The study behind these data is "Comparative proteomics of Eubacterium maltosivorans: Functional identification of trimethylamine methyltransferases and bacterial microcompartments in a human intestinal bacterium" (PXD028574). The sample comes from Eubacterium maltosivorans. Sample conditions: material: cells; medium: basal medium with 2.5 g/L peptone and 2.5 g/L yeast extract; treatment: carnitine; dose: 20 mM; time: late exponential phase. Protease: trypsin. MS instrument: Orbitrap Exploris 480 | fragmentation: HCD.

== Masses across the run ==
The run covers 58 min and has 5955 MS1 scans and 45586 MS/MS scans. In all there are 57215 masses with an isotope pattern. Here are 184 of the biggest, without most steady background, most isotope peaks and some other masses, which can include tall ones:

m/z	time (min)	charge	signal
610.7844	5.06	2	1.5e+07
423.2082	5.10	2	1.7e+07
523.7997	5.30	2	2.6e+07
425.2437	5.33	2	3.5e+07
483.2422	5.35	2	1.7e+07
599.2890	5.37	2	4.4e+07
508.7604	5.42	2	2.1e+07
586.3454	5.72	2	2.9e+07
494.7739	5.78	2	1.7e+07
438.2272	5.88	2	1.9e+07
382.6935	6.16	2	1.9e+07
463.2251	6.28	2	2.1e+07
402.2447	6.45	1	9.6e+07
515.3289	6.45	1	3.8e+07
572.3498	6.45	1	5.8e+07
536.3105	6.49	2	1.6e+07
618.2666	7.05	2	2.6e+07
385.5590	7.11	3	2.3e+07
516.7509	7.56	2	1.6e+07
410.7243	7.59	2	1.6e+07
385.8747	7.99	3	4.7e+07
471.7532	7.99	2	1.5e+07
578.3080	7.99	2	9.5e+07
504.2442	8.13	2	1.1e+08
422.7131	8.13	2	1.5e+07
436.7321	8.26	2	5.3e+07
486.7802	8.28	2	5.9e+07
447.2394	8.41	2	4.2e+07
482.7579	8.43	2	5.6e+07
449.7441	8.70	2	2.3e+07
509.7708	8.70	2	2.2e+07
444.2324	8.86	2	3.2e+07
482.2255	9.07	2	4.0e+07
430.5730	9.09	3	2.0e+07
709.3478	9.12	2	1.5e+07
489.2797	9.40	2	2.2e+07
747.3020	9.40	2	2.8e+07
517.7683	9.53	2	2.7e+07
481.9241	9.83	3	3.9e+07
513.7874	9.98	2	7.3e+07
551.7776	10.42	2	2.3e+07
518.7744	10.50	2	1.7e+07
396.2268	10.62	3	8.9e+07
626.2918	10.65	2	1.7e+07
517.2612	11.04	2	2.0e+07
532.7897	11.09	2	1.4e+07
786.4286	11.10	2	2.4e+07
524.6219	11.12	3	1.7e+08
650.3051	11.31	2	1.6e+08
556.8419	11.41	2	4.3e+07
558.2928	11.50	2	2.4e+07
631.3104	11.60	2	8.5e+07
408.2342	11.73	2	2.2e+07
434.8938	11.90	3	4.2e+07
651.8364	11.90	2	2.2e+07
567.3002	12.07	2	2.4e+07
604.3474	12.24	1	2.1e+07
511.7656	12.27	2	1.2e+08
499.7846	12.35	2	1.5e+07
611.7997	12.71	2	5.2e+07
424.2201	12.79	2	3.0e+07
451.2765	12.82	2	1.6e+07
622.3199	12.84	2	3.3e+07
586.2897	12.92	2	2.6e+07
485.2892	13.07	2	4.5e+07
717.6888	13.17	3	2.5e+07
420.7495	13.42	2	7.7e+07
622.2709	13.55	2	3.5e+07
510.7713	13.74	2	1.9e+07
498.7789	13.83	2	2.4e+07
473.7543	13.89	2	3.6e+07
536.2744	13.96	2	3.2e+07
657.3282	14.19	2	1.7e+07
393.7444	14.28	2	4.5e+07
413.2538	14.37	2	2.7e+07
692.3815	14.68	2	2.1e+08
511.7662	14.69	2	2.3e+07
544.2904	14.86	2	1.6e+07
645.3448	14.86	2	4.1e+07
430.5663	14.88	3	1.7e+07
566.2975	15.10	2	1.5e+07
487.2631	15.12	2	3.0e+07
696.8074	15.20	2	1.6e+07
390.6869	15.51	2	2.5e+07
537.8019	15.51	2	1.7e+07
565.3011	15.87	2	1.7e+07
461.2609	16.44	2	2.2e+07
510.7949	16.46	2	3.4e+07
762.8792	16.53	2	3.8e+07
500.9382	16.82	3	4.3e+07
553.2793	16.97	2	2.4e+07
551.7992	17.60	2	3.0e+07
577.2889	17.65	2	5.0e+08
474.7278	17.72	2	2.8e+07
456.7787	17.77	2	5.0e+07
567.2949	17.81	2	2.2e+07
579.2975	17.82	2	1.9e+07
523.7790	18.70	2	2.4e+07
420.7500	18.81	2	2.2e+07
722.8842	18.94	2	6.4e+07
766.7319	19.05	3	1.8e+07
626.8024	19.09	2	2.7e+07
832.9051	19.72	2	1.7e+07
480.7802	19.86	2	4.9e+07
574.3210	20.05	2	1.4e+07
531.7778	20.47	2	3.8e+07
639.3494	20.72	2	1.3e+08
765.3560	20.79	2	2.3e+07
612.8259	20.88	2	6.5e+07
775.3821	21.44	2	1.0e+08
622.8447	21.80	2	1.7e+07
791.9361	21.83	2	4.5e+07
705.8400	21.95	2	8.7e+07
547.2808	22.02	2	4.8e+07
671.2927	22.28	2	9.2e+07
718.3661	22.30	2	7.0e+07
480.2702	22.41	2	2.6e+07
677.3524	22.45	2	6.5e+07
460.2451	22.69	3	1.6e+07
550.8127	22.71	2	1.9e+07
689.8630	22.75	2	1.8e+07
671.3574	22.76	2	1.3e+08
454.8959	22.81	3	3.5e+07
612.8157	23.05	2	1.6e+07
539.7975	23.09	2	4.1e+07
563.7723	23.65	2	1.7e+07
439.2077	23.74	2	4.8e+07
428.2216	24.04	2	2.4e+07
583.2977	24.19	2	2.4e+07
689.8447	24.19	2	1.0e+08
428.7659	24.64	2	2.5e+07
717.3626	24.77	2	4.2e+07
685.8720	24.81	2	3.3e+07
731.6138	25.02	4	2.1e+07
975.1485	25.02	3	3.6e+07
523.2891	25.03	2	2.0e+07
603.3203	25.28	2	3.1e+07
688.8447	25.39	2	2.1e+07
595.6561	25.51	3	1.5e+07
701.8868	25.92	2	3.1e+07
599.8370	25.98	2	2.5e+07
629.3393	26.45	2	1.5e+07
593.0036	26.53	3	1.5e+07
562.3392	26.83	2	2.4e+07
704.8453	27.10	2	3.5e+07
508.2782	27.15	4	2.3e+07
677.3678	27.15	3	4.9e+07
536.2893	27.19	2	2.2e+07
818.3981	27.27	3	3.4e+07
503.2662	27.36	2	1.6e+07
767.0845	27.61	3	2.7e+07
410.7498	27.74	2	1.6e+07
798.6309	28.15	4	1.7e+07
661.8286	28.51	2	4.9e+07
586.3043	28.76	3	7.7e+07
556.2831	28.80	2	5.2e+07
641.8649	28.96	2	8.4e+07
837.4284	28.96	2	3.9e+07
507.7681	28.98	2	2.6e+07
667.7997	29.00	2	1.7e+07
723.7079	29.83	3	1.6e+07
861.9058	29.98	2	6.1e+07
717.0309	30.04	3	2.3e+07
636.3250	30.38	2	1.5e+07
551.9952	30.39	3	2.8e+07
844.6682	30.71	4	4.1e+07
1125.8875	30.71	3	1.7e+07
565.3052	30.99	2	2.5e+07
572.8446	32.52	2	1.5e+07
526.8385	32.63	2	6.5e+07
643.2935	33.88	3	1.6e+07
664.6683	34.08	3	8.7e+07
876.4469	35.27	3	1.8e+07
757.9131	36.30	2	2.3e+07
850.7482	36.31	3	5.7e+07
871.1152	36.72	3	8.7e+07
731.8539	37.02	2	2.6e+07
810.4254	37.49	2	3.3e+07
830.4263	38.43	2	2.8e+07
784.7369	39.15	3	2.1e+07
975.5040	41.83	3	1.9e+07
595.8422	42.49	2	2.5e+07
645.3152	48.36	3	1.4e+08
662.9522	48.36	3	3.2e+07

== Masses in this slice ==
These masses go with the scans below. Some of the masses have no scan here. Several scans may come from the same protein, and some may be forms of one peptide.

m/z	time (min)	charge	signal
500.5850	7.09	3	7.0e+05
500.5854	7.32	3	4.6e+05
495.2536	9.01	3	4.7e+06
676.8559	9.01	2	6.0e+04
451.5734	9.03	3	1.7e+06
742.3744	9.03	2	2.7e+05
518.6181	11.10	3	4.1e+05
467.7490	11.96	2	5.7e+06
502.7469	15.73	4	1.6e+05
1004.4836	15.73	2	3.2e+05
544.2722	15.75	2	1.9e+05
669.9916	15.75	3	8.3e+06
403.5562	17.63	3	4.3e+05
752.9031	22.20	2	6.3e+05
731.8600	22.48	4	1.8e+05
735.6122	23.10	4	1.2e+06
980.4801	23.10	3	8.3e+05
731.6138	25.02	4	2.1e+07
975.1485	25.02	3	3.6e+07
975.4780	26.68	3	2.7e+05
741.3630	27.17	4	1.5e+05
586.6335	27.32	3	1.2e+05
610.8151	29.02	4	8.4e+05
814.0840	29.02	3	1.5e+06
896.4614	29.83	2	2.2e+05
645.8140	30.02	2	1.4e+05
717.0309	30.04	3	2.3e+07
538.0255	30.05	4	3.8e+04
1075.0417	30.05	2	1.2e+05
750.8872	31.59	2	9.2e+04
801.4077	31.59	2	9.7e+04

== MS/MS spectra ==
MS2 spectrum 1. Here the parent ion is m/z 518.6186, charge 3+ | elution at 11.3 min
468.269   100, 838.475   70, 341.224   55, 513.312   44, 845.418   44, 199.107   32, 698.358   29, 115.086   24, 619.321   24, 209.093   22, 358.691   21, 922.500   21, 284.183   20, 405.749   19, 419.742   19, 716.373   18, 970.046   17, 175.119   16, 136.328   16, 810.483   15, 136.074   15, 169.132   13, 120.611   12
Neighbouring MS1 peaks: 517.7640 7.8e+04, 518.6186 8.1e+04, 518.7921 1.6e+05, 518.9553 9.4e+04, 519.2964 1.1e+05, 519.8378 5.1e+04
Candidates, best first:
1. LRKDPVEPE[Dehydrated]VAYR, 0.35
Peaks accounted for: 175.12 y1, 619.32 y5, 716.37 y6, 358.69 y6 2+, 845.42 y7, 513.31 b4, 838.48 b7, 419.74 b7 2+, 468.27 b8 2+, 698.36 y6-H2O, 810.48 a7, 209.09 int PE[Dehydrated], 136.07 immonium Y

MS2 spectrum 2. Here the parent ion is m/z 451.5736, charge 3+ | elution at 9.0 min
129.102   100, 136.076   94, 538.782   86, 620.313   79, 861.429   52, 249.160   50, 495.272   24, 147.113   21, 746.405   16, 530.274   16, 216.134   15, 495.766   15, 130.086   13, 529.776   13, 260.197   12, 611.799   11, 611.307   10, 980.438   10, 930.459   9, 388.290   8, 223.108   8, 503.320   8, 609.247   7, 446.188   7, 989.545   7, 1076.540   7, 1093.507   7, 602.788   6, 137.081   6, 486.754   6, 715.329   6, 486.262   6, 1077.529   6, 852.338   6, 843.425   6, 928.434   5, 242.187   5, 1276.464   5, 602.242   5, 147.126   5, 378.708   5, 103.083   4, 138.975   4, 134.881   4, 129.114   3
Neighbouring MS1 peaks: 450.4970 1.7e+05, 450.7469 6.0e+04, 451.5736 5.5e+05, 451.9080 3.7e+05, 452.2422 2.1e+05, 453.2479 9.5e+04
Candidates, best first:
1. LYSKDDQDKLK, 0.99
Peaks accounted for: 147.11 y1, 260.20 y2, 388.29 y3, 503.32 y4, 746.41 y6, 861.43 y7, 989.55 y8, 495.27 y8 2+, 1076.54 y9, 538.78 y9 2+, 620.31 y10 2+, 1093.51 b9, 129.10 y1-H2O, 130.09 y1-NH3, 242.19 y2-H2O, 843.43 y7-H2O, 486.26 y8-H2O 2+, 486.75 y8-NH3 2+, 529.78 y9-H2O 2+, 530.27 y9-NH3 2+, 611.31 y10-H2O 2+, 611.80 y10-NH3 2+, 249.16 a2, 216.13 int SK, 446.19 int SKDD, 136.08 immonium Y, 137.08 immonium Y isotope

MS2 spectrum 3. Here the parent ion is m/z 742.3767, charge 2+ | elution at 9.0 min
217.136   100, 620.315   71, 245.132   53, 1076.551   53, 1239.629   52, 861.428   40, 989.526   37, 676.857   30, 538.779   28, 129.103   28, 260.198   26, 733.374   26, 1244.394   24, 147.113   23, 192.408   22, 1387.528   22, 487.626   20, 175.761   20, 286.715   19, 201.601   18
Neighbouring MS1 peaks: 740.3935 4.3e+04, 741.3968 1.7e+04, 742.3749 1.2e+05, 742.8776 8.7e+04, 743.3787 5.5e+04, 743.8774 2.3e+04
Against scan 2, this peptide measures about 131.04 Da heavier. Recurring here: that scan's y1, y2, y7, y8, y9, y9 2+ and y10 2+.
Candidates, best first:
1. MLYSKDDQDKLK, 0.99
Peaks accounted for: 147.11 y1, 260.20 y2, 861.43 y7, 989.53 y8, 1076.55 y9, 538.78 y9 2+, 1239.63 y10, 620.32 y10 2+, 676.86 y11 2+, 245.13 b2, 129.10 y1-H2O, 217.14 a2, 733.37 precursor-H2O 2+

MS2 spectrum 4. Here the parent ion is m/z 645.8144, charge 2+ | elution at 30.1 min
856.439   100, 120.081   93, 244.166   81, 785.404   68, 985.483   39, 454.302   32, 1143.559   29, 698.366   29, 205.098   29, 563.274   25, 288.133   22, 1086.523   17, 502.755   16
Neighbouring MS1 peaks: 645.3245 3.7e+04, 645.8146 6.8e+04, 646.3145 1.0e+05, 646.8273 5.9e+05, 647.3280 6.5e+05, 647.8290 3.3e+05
Candidates, best first:
1. FGTEASDEPLPK, 0.99
Peaks accounted for: 244.17 y2, 454.30 y4, 698.37 y6, 785.40 y7, 856.44 y8, 985.48 y9, 1086.52 y10, 1143.56 y11, 205.10 b2, 563.27 y11-H2O 2+, 288.13 b3-H2O, 120.08 immonium F

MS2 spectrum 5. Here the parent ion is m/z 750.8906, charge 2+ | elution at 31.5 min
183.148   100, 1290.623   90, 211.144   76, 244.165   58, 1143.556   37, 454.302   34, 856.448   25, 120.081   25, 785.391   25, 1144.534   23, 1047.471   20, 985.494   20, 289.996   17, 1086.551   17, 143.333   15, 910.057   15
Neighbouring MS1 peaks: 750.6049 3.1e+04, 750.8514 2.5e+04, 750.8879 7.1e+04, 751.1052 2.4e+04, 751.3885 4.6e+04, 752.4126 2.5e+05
Against scan 4, this peptide measures about 210.15 Da heavier. Recurring here: that scan's y2, y4, y7, y8, y9 and y11.
Candidates, best first:
1. PIFGTEASDEPLPK, 0.90
Peaks accounted for: 244.17 y2, 454.30 y4, 785.39 y7, 856.45 y8, 985.49 y9, 1086.55 y10, 1143.56 y11, 1290.62 y12, 211.14 b2, 1047.47 b10, 1144.53 b11, 183.15 a2, 120.08 immonium F

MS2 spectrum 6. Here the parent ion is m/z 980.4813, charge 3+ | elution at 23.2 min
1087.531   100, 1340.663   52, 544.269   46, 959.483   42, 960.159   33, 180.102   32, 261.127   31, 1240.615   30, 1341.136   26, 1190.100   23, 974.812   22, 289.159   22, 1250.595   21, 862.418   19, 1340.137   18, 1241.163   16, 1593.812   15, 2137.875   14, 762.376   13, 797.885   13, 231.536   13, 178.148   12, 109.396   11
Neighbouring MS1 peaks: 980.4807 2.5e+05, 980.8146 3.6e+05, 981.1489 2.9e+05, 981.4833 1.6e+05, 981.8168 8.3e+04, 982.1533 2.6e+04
Candidates, best first:
1. IM[Oxidation]AETLEKNAIDKSEYPQTTELENR, 0.90
Peaks accounted for: 289.16 y2, 862.42 y7, 1087.53 y9, 544.27 y9 2+, 1250.60 y10, 797.89 y13 2+, 1340.14 y23 2+, 261.13 b2, 974.81 precursor-NH3 3+

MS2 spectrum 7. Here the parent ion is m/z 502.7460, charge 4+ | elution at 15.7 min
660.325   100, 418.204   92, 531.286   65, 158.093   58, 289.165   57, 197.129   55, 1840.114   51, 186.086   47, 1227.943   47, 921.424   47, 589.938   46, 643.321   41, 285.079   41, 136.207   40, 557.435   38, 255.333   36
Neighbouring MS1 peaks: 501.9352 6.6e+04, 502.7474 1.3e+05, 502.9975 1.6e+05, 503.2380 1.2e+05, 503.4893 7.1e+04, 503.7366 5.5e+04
Candidates, best first:
1. NAIDKSEYPQTTELENR, 0.90
Peaks accounted for: 289.17 y2, 418.20 y3, 531.29 y4, 660.33 y5, 186.09 b2, 921.42 b8, 158.09 a2

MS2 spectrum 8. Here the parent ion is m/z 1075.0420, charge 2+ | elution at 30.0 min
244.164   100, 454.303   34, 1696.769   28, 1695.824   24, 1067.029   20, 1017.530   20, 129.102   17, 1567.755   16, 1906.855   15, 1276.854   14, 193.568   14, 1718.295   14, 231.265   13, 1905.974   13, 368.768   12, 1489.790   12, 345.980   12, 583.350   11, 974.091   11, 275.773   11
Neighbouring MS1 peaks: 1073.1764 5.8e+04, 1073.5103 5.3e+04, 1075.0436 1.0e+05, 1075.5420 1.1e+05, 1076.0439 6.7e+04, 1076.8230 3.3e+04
Candidates, best first:
1. DRYLTPIFGTEASDEPLPK, 0.60
Peaks accounted for: 244.16 y2, 454.30 y4, 583.35 y5, 1017.53 y18 2+, 129.10 y1-H2O

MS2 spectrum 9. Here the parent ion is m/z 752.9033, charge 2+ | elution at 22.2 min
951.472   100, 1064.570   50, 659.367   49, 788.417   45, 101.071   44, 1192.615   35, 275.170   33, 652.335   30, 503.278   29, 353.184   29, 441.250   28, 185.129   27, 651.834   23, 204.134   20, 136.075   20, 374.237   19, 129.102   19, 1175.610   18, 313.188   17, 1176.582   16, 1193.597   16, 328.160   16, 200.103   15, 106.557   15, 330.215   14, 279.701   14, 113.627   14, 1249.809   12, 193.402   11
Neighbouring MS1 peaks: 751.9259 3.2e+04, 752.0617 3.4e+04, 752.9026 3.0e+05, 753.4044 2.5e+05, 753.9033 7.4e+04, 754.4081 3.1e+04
Candidates, best first:
1. IAQQLYEGVEVAGK, 0.99
Peaks accounted for: 204.13 y2, 275.17 y3, 374.24 y4, 503.28 y5, 659.37 y7, 788.42 y8, 951.47 y9, 1064.57 y10, 1192.62 y11, 185.13 b2, 313.19 b3, 441.25 b4, 129.10 y1-H2O, 1175.61 y11-NH3, 651.83 y12-H2O 2+, 652.34 y12-NH3 2+, 200.10 int AQ, 328.16 int AQQ, 101.07 immonium Q, 136.08 immonium Y

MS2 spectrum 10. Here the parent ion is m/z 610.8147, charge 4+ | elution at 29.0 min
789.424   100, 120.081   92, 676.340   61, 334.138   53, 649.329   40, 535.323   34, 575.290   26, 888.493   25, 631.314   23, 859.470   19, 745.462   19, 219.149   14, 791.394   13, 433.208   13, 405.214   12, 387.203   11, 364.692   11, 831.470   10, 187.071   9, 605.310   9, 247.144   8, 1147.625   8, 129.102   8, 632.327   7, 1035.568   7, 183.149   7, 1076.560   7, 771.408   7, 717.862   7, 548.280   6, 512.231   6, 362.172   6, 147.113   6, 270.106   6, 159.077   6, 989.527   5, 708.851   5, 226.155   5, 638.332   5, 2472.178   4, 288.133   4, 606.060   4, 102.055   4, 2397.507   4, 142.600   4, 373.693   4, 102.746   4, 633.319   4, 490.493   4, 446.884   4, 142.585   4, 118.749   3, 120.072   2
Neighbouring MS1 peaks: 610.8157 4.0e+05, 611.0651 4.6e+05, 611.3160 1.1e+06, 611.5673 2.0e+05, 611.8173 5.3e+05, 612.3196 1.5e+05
Candidates, best first:
1. DRYLTPIFGTEASDEPLPKYK, 0.99
Peaks accounted for: 147.11 y1, 535.32 y4, 745.46 y6, 989.53 y8, 1076.56 y9, 717.86 y13 2+, 791.39 y14 2+, 548.28 b4, 649.33 b5, 373.69 b6 2+, 859.47 b7, 129.10 y1-H2O, 708.85 y13-H2O 2+, 631.31 b5-H2O, 364.69 b6-H2O 2+, 831.47 a7, 102.06 immonium E, 120.08 immonium F
Probably mixed in: ADFVLTGNWAK, 2+, precursor 611.32. Ions: 187.07 b2, 334.14 b3, 433.21 b4, 575.29 y5, 676.34 y6, 789.42 y7, 888.49 y8

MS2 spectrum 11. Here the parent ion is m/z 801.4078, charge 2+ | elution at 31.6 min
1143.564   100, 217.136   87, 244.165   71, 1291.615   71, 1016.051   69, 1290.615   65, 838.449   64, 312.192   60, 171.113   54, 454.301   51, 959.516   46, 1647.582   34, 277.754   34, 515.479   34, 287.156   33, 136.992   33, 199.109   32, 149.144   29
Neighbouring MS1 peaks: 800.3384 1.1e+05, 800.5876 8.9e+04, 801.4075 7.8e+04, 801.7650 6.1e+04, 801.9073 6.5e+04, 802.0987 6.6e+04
Against scan 5, the neutral mass is about 101.03 Da heavier. The two peak together, so the shorter may have broken off the longer in the ion source. Recurring here: scan 5's y2, y4, y11 and y12.
Candidates, best first:
1. TPIFGTEASDEPLPK, 0.90
Peaks accounted for: 244.17 y2, 454.30 y4, 1143.56 y11, 1290.62 y12, 199.11 b2, 312.19 b3, 171.11 a2, 1291.62 y12 isotope

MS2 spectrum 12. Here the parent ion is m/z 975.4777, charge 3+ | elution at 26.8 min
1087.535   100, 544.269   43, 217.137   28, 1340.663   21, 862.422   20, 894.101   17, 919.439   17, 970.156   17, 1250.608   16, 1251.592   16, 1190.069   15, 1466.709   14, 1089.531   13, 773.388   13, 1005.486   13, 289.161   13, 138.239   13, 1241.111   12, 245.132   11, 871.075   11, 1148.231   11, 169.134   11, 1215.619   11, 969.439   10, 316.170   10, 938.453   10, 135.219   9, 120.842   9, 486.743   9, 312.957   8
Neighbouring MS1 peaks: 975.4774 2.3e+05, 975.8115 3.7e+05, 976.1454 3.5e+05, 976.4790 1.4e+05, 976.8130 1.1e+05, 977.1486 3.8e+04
Against scan 6, the neutral mass is about 15.01 Da lighter. The peaks in common include that scan's y2, y7, y9, y9 2+ and y10.
Candidates, best first:
1. IMAETLEKN[Deamidated]AIDKSEYPQTTELENR, 0.80
Peaks accounted for: 289.16 y2, 862.42 y7, 1087.54 y9, 544.27 y9 2+, 1250.61 y10, 1190.07 y20 2+, 1340.66 y23 2+, 894.10 y23 3+, 245.13 b2, 316.17 b3, 1215.62 b11, 773.39 b14 2+, 919.44 b16 2+, 486.74 y8-H2O 2+, 938.45 y16-H2O 2+, 217.14 a2

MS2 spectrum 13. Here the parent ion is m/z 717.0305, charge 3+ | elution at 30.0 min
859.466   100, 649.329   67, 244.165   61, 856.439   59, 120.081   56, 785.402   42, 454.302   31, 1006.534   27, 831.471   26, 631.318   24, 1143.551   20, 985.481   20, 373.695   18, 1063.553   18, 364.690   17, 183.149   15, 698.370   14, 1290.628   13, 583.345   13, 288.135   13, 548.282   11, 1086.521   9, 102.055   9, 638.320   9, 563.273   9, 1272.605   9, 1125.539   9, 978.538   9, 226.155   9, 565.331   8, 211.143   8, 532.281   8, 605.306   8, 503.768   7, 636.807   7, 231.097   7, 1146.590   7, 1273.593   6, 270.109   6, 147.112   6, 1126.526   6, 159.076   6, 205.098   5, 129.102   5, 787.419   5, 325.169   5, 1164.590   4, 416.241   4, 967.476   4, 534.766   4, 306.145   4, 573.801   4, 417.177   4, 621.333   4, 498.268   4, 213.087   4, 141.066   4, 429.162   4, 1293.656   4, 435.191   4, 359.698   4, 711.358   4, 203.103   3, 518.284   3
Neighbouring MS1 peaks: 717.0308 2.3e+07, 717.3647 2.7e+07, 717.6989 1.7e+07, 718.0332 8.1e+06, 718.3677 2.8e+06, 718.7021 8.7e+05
Compared with scan 10, the neutral mass is about 291.16 Da lighter. Shared peaks include that scan's b4, b5, b6 2+, b7 and y1. Shifted by that mass: that scan's y4 to 244.17 (y2 here), y6 to 454.30 (y4 here), y8 to 698.37 (y6 here), y9 to 785.40 (y7 here).
Candidates, best first:
1. DRYLTPIFGTEASDEPLPK, 0.99
Peaks accounted for: 147.11 y1, 244.17 y2, 454.30 y4, 583.35 y5, 698.37 y6, 785.40 y7, 856.44 y8, 985.48 y9, 1086.52 y10, 1143.55 y11, 1290.63 y12, 548.28 b4, 649.33 b5, 325.17 b5 2+, 373.70 b6 2+, 859.47 b7, 1006.53 b8, 503.77 b8 2+, 1063.55 b9, 532.28 b9 2+, 1293.66 b11, 129.10 y1-H2O, 226.16 y2-H2O, 565.33 y5-H2O, 967.48 y9-H2O, 534.77 y10-H2O 2+, 1125.54 y11-H2O, 1126.53 y11-NH3, 563.27 y11-H2O 2+, 1272.61 y12-H2O, 1273.59 y12-NH3, 636.81 y12-H2O 2+, 631.32 b5-H2O, 364.69 b6-H2O 2+, 1146.59 b10-H2O, 573.80 b10-H2O 2+, 638.32 b11-H2O 2+, 621.33 a5, 831.47 a7, 978.54 a8, 711.36 precursor-NH3 3+, 141.07 int GT-H2O, 159.08 int GT, 183.15 int PI-CO, 203.10 int TE-CO, 205.10 int FG, 211.14 int PI, 213.09 int TE-H2O, 231.10 int TE, 288.14 int FGT-H2O, 306.15 int FGT, 429.16 int SDEP, 102.06 immonium E, 120.08 immonium F

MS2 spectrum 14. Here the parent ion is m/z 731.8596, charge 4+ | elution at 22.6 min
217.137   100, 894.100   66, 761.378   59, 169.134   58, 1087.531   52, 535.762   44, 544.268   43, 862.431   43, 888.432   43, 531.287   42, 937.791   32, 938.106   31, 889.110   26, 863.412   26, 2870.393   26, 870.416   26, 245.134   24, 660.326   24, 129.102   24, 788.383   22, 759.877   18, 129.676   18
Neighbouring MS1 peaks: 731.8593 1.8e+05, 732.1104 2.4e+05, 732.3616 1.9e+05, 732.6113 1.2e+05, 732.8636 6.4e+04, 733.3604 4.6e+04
Against scan 6, the neutral mass is about 15.01 Da lighter. Shared peaks include that scan's y7, y9 and y9 2+.
Candidates, best first:
1. IMAETLEKN[Deamidated]AIDKSEYPQTTELENR, 0.70
Peaks accounted for: 531.29 y4, 660.33 y5, 761.38 y6, 862.43 y7, 1087.53 y9, 544.27 y9 2+, 870.42 y22 3+, 894.10 y23 3+, 937.79 y24 3+, 245.13 b2, 788.38 b7, 535.76 y9-NH3 2+, 217.14 a2

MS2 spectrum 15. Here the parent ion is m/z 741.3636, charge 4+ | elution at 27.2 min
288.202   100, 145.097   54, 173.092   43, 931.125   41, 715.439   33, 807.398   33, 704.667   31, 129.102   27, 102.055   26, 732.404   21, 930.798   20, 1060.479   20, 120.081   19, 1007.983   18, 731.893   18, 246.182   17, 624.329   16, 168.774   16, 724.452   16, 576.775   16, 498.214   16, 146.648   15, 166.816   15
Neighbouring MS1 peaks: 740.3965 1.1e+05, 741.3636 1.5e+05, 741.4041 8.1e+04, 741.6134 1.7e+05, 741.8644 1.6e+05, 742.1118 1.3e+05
Candidates, best first:
1. TASSAEKEEANRLPEFEDNEELNLVK, 0.60
Peaks accounted for: 246.18 y2, 715.44 y6, 930.80 y24 3+, 173.09 b2, 807.40 b15 2+, 129.10 y1-H2O, 145.10 a2, 102.06 immonium E, 120.08 immonium F, 931.13 y24 3+ isotope

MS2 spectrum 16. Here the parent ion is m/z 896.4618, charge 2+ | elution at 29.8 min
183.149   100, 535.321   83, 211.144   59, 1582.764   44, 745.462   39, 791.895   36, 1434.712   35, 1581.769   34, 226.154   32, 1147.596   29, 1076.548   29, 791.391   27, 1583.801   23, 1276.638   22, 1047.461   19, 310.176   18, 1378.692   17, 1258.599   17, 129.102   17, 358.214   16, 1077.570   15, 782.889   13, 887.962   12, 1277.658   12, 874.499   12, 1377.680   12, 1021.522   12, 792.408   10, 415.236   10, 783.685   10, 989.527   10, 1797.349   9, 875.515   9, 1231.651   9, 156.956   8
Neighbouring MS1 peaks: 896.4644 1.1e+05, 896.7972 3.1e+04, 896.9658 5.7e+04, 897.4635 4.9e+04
Relative to scan 5, this peptide measures about 291.14 Da heavier. Shared peaks include scan 5's b2 and b10. Shifted by that mass: scan 5's y2 to 535.32 (y4 here), y7 to 1076.55 (y9 here), y8 to 1147.60 (y10 here), y9 to 1276.64 (y11 here), y10 to 1377.68 (y12 here).
Candidates, best first:
1. PIFGTEASDEPLPKYK, 0.99
Peaks accounted for: 310.18 y2, 535.32 y4, 745.46 y6, 874.50 y7, 989.53 y8, 1076.55 y9, 1147.60 y10, 1276.64 y11, 1377.68 y12, 1434.71 y13, 1581.77 y14, 791.39 y14 2+, 211.14 b2, 358.21 b3, 415.24 b4, 1047.46 b10, 129.10 y1-H2O, 782.89 y14-NH3 2+, 183.15 a2, 887.96 precursor-NH3 2+, 226.15 int PK, 791.90 y14 2+ isotope, 1378.69 y12 isotope, 1582.76 y14 isotope

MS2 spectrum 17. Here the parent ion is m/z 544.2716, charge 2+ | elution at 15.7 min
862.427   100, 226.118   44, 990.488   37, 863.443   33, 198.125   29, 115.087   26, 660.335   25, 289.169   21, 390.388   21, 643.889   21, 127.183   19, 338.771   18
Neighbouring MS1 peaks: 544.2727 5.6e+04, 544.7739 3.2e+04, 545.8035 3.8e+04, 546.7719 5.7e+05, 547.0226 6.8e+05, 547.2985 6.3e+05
Candidates, best first:
1. PQTTELENR, 0.80
Peaks accounted for: 660.34 y5, 862.43 y7, 990.49 y8, 226.12 b2, 198.13 a2

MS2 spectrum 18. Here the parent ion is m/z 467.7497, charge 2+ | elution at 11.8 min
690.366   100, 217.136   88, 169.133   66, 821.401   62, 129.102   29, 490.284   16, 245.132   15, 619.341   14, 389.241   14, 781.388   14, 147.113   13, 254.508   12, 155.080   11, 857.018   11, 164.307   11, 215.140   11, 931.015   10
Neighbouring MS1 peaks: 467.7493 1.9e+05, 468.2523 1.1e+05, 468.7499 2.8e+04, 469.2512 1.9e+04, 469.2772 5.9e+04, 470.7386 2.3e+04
Candidates, best first:
1. IMAETLEK, 0.99
Peaks accounted for: 147.11 y1, 389.24 y3, 490.28 y4, 619.34 y5, 690.37 y6, 821.40 y7, 245.13 b2, 129.10 y1-H2O, 217.14 a2, 215.14 int TL

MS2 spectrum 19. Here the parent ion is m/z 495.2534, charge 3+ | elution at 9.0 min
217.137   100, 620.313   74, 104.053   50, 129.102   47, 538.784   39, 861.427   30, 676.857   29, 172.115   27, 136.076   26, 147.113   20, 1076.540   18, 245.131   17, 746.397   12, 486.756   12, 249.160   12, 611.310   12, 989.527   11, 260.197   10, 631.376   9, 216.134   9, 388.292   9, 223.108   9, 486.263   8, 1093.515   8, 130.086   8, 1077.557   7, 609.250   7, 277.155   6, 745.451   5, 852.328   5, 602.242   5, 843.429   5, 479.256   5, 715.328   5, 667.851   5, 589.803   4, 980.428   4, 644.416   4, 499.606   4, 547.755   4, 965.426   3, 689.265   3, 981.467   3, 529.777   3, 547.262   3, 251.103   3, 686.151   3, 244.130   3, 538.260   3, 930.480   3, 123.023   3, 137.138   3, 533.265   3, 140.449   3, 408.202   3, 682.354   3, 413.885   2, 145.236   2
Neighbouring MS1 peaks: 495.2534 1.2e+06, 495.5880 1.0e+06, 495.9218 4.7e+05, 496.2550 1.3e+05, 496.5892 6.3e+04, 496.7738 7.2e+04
Same neutral mass as scan 3, at another charge and at about the same time. Shared peaks include scan 3's b2, y1, y2, y7, y8, y9 2+, y10 2+ and y11 2+.
Candidates, best first:
1. MLYSKDDQDKLK, 0.99
Peaks accounted for: 147.11 y1, 260.20 y2, 388.29 y3, 631.38 y5, 746.40 y6, 861.43 y7, 989.53 y8, 538.78 y9 2+, 620.31 y10 2+, 676.86 y11 2+, 245.13 b2, 129.10 y1-H2O, 130.09 y1-NH3, 843.43 y7-H2O, 486.26 y8-H2O 2+, 486.76 y8-NH3 2+, 529.78 y9-H2O 2+, 611.31 y10-H2O 2+, 667.85 y11-H2O 2+, 217.14 a2, 216.13 int SK, 223.11 int YS-CO, 244.13 int KD, 249.16 int LY-CO, 251.10 int YS, 277.16 int LY, 104.05 immonium M, 136.08 immonium Y

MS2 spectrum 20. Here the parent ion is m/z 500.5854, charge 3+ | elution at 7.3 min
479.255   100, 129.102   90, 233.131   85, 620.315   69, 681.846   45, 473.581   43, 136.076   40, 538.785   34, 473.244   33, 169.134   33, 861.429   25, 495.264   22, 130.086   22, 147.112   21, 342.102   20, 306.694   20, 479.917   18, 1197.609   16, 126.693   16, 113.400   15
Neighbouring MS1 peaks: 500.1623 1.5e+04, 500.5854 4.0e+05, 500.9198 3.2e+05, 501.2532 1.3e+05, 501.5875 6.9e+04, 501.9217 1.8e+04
Relative to scan 3, the neutral mass is about 16.00 Da heavier. Shared peaks include that scan's y1, y7, y9 2+ and y10 2+.
Candidates, best first:
1. M[Oxidation]LYSKDDQDKLK, 0.90
Peaks accounted for: 147.11 y1, 861.43 y7, 495.26 y8 2+, 538.79 y9 2+, 620.32 y10 2+, 129.10 y1-H2O, 130.09 y1-NH3, 233.13 a2, 136.08 immonium Y

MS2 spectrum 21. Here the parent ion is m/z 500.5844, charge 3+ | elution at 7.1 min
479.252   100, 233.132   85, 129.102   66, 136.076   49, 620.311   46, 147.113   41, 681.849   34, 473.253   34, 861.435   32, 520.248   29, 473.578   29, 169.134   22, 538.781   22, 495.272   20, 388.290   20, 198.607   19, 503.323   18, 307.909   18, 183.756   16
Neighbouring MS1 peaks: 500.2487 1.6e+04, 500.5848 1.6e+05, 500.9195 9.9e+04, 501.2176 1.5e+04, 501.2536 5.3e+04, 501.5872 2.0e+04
The same precursor as scan 20 and at about the same time. Shared peaks include scan 20's y1, y7, y8 2+, y9 2+ and y10 2+.
Candidates, best first:
1. M[Oxidation]LYSKDDQDKLK, 0.99
Peaks accounted for: 147.11 y1, 388.29 y3, 503.32 y4, 861.44 y7, 495.27 y8 2+, 538.78 y9 2+, 620.31 y10 2+, 129.10 y1-H2O, 233.13 a2, 479.25 precursor-CH4SO 3+, 136.08 immonium Y

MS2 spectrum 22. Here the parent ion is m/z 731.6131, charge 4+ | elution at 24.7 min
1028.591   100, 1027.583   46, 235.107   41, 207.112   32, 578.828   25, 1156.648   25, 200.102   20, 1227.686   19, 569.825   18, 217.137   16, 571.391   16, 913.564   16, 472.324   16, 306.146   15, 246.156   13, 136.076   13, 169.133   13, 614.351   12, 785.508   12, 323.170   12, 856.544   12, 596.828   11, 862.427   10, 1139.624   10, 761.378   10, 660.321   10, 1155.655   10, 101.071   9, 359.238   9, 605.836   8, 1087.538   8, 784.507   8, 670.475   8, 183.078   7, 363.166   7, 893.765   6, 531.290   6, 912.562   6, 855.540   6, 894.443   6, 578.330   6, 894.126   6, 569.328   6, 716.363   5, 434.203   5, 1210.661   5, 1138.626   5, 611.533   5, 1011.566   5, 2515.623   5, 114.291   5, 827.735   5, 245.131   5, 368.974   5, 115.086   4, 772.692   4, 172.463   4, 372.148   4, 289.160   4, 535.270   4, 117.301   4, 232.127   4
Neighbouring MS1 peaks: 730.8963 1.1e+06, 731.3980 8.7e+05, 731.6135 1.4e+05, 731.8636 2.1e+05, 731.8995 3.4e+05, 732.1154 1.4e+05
Compared with scan 6, this peptide measures about 16.00 Da lighter. Shared peaks include scan 6's y2, y7 and y9. Shifted by that mass: that scan's b2 to 245.13.
Candidates, best first:
1. IMAETLEKNAIDKSEYPQTTELENR, 0.90
Peaks accounted for: 289.16 y2, 531.29 y4, 660.32 y5, 761.38 y6, 862.43 y7, 1087.54 y9, 893.77 y23 3+, 245.13 b2, 535.27 y9-H2O 2+, 217.14 a2, 101.07 immonium Q, 136.08 immonium Y

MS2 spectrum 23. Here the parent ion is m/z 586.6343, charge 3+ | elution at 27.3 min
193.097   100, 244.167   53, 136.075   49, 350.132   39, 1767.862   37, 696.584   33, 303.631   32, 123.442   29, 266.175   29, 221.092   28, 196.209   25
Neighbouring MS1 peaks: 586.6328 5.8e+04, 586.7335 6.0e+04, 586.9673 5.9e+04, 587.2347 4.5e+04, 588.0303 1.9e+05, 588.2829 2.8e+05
Candidates, best first:
1. GYEVQATMGHVIDLPK, 0.60
Peaks accounted for: 244.17 y2, 221.09 b2, 350.13 b3, 193.10 a2, 136.08 immonium Y

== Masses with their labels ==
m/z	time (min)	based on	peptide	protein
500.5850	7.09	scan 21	M[Oxidation]LYSKDDQDKLK	Glutamate decarboxylase (A0A4P9CDW7)
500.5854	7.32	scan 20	M[Oxidation]LYSKDDQDKLK	Glutamate decarboxylase (A0A4P9CDW7)
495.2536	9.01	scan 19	MLYSKDDQDKLK	Glutamate decarboxylase (A0A4P9CDW7)
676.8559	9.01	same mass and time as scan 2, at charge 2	LYSKDDQDKLK	Glutamate decarboxylase (A0A4P9CDW7)
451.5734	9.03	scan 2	LYSKDDQDKLK	Glutamate decarboxylase (A0A4P9CDW7)
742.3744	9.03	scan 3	MLYSKDDQDKLK	Glutamate decarboxylase (A0A4P9CDW7)
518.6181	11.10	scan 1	LRKDPVEPE[Dehydrated]VAYR (only a guess)	Glutamate decarboxylase (A0A4P9CDW7), if the peptide is right
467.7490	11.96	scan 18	IMAETLEK	Glutamate decarboxylase (A0A4P9CDW7)
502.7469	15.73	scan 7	NAIDKSEYPQTTELENR	Glutamate decarboxylase (A0A4P9CDW7)
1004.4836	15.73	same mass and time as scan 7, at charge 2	NAIDKSEYPQTTELENR	Glutamate decarboxylase (A0A4P9CDW7)
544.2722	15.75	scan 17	PQTTELENR (uncertain)	Glutamate decarboxylase (A0A4P9CDW7), if the peptide is right
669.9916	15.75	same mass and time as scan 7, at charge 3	NAIDKSEYPQTTELENR	Glutamate decarboxylase (A0A4P9CDW7)
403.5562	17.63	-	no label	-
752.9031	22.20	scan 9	IAQQLYEGVEVAGK	topA
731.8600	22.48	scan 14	IMAETLEKN[Deamidated]AIDKSEYPQTTELENR (uncertain)	Glutamate decarboxylase (A0A4P9CDW7), if the peptide is right
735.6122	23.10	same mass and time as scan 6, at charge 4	IM[Oxidation]AETLEKNAIDKSEYPQTTELENR	Glutamate decarboxylase (A0A4P9CDW7)
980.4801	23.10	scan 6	IM[Oxidation]AETLEKNAIDKSEYPQTTELENR	Glutamate decarboxylase (A0A4P9CDW7)
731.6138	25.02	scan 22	IMAETLEKNAIDKSEYPQTTELENR	Glutamate decarboxylase (A0A4P9CDW7)
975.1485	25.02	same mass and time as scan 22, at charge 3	IMAETLEKNAIDKSEYPQTTELENR	Glutamate decarboxylase (A0A4P9CDW7)
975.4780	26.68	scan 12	IMAETLEKN[Deamidated]AIDKSEYPQTTELENR (uncertain)	Glutamate decarboxylase (A0A4P9CDW7), if the peptide is right
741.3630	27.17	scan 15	TASSAEKEEANRLPEFEDNEELNLVK (uncertain)	topA, if the peptide is right
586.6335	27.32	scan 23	GYEVQATMGHVIDLPK (uncertain)	topA, if the peptide is right
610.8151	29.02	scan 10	DRYLTPIFGTEASDEPLPKYK	Glutamate decarboxylase (A0A4P9CDW7)
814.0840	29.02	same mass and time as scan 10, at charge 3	DRYLTPIFGTEASDEPLPKYK	Glutamate decarboxylase (A0A4P9CDW7)
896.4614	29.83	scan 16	PIFGTEASDEPLPKYK	Glutamate decarboxylase (A0A4P9CDW7)
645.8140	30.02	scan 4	FGTEASDEPLPK	Glutamate decarboxylase (A0A4P9CDW7)
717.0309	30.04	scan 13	DRYLTPIFGTEASDEPLPK	Glutamate decarboxylase (A0A4P9CDW7)
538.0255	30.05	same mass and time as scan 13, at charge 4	DRYLTPIFGTEASDEPLPK	Glutamate decarboxylase (A0A4P9CDW7)
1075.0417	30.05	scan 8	DRYLTPIFGTEASDEPLPK (uncertain)	Glutamate decarboxylase (A0A4P9CDW7), if the peptide is right
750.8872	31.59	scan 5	PIFGTEASDEPLPK	Glutamate decarboxylase (A0A4P9CDW7)
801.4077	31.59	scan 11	TPIFGTEASDEPLPK	Glutamate decarboxylase (A0A4P9CDW7)

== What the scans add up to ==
- Scans 2, 3, 4, 5, 6, 7, 10, 11, 13, 16, 18, 19, 20, 21 and 22: 11 peptides of Glutamate decarboxylase (CPZ25_017700, A0A4P9CDW7). These scans cover residues 1-33 and 77-101 of its 472 residues. Scans 1, 8, 12, 14 and 17 may belong here too.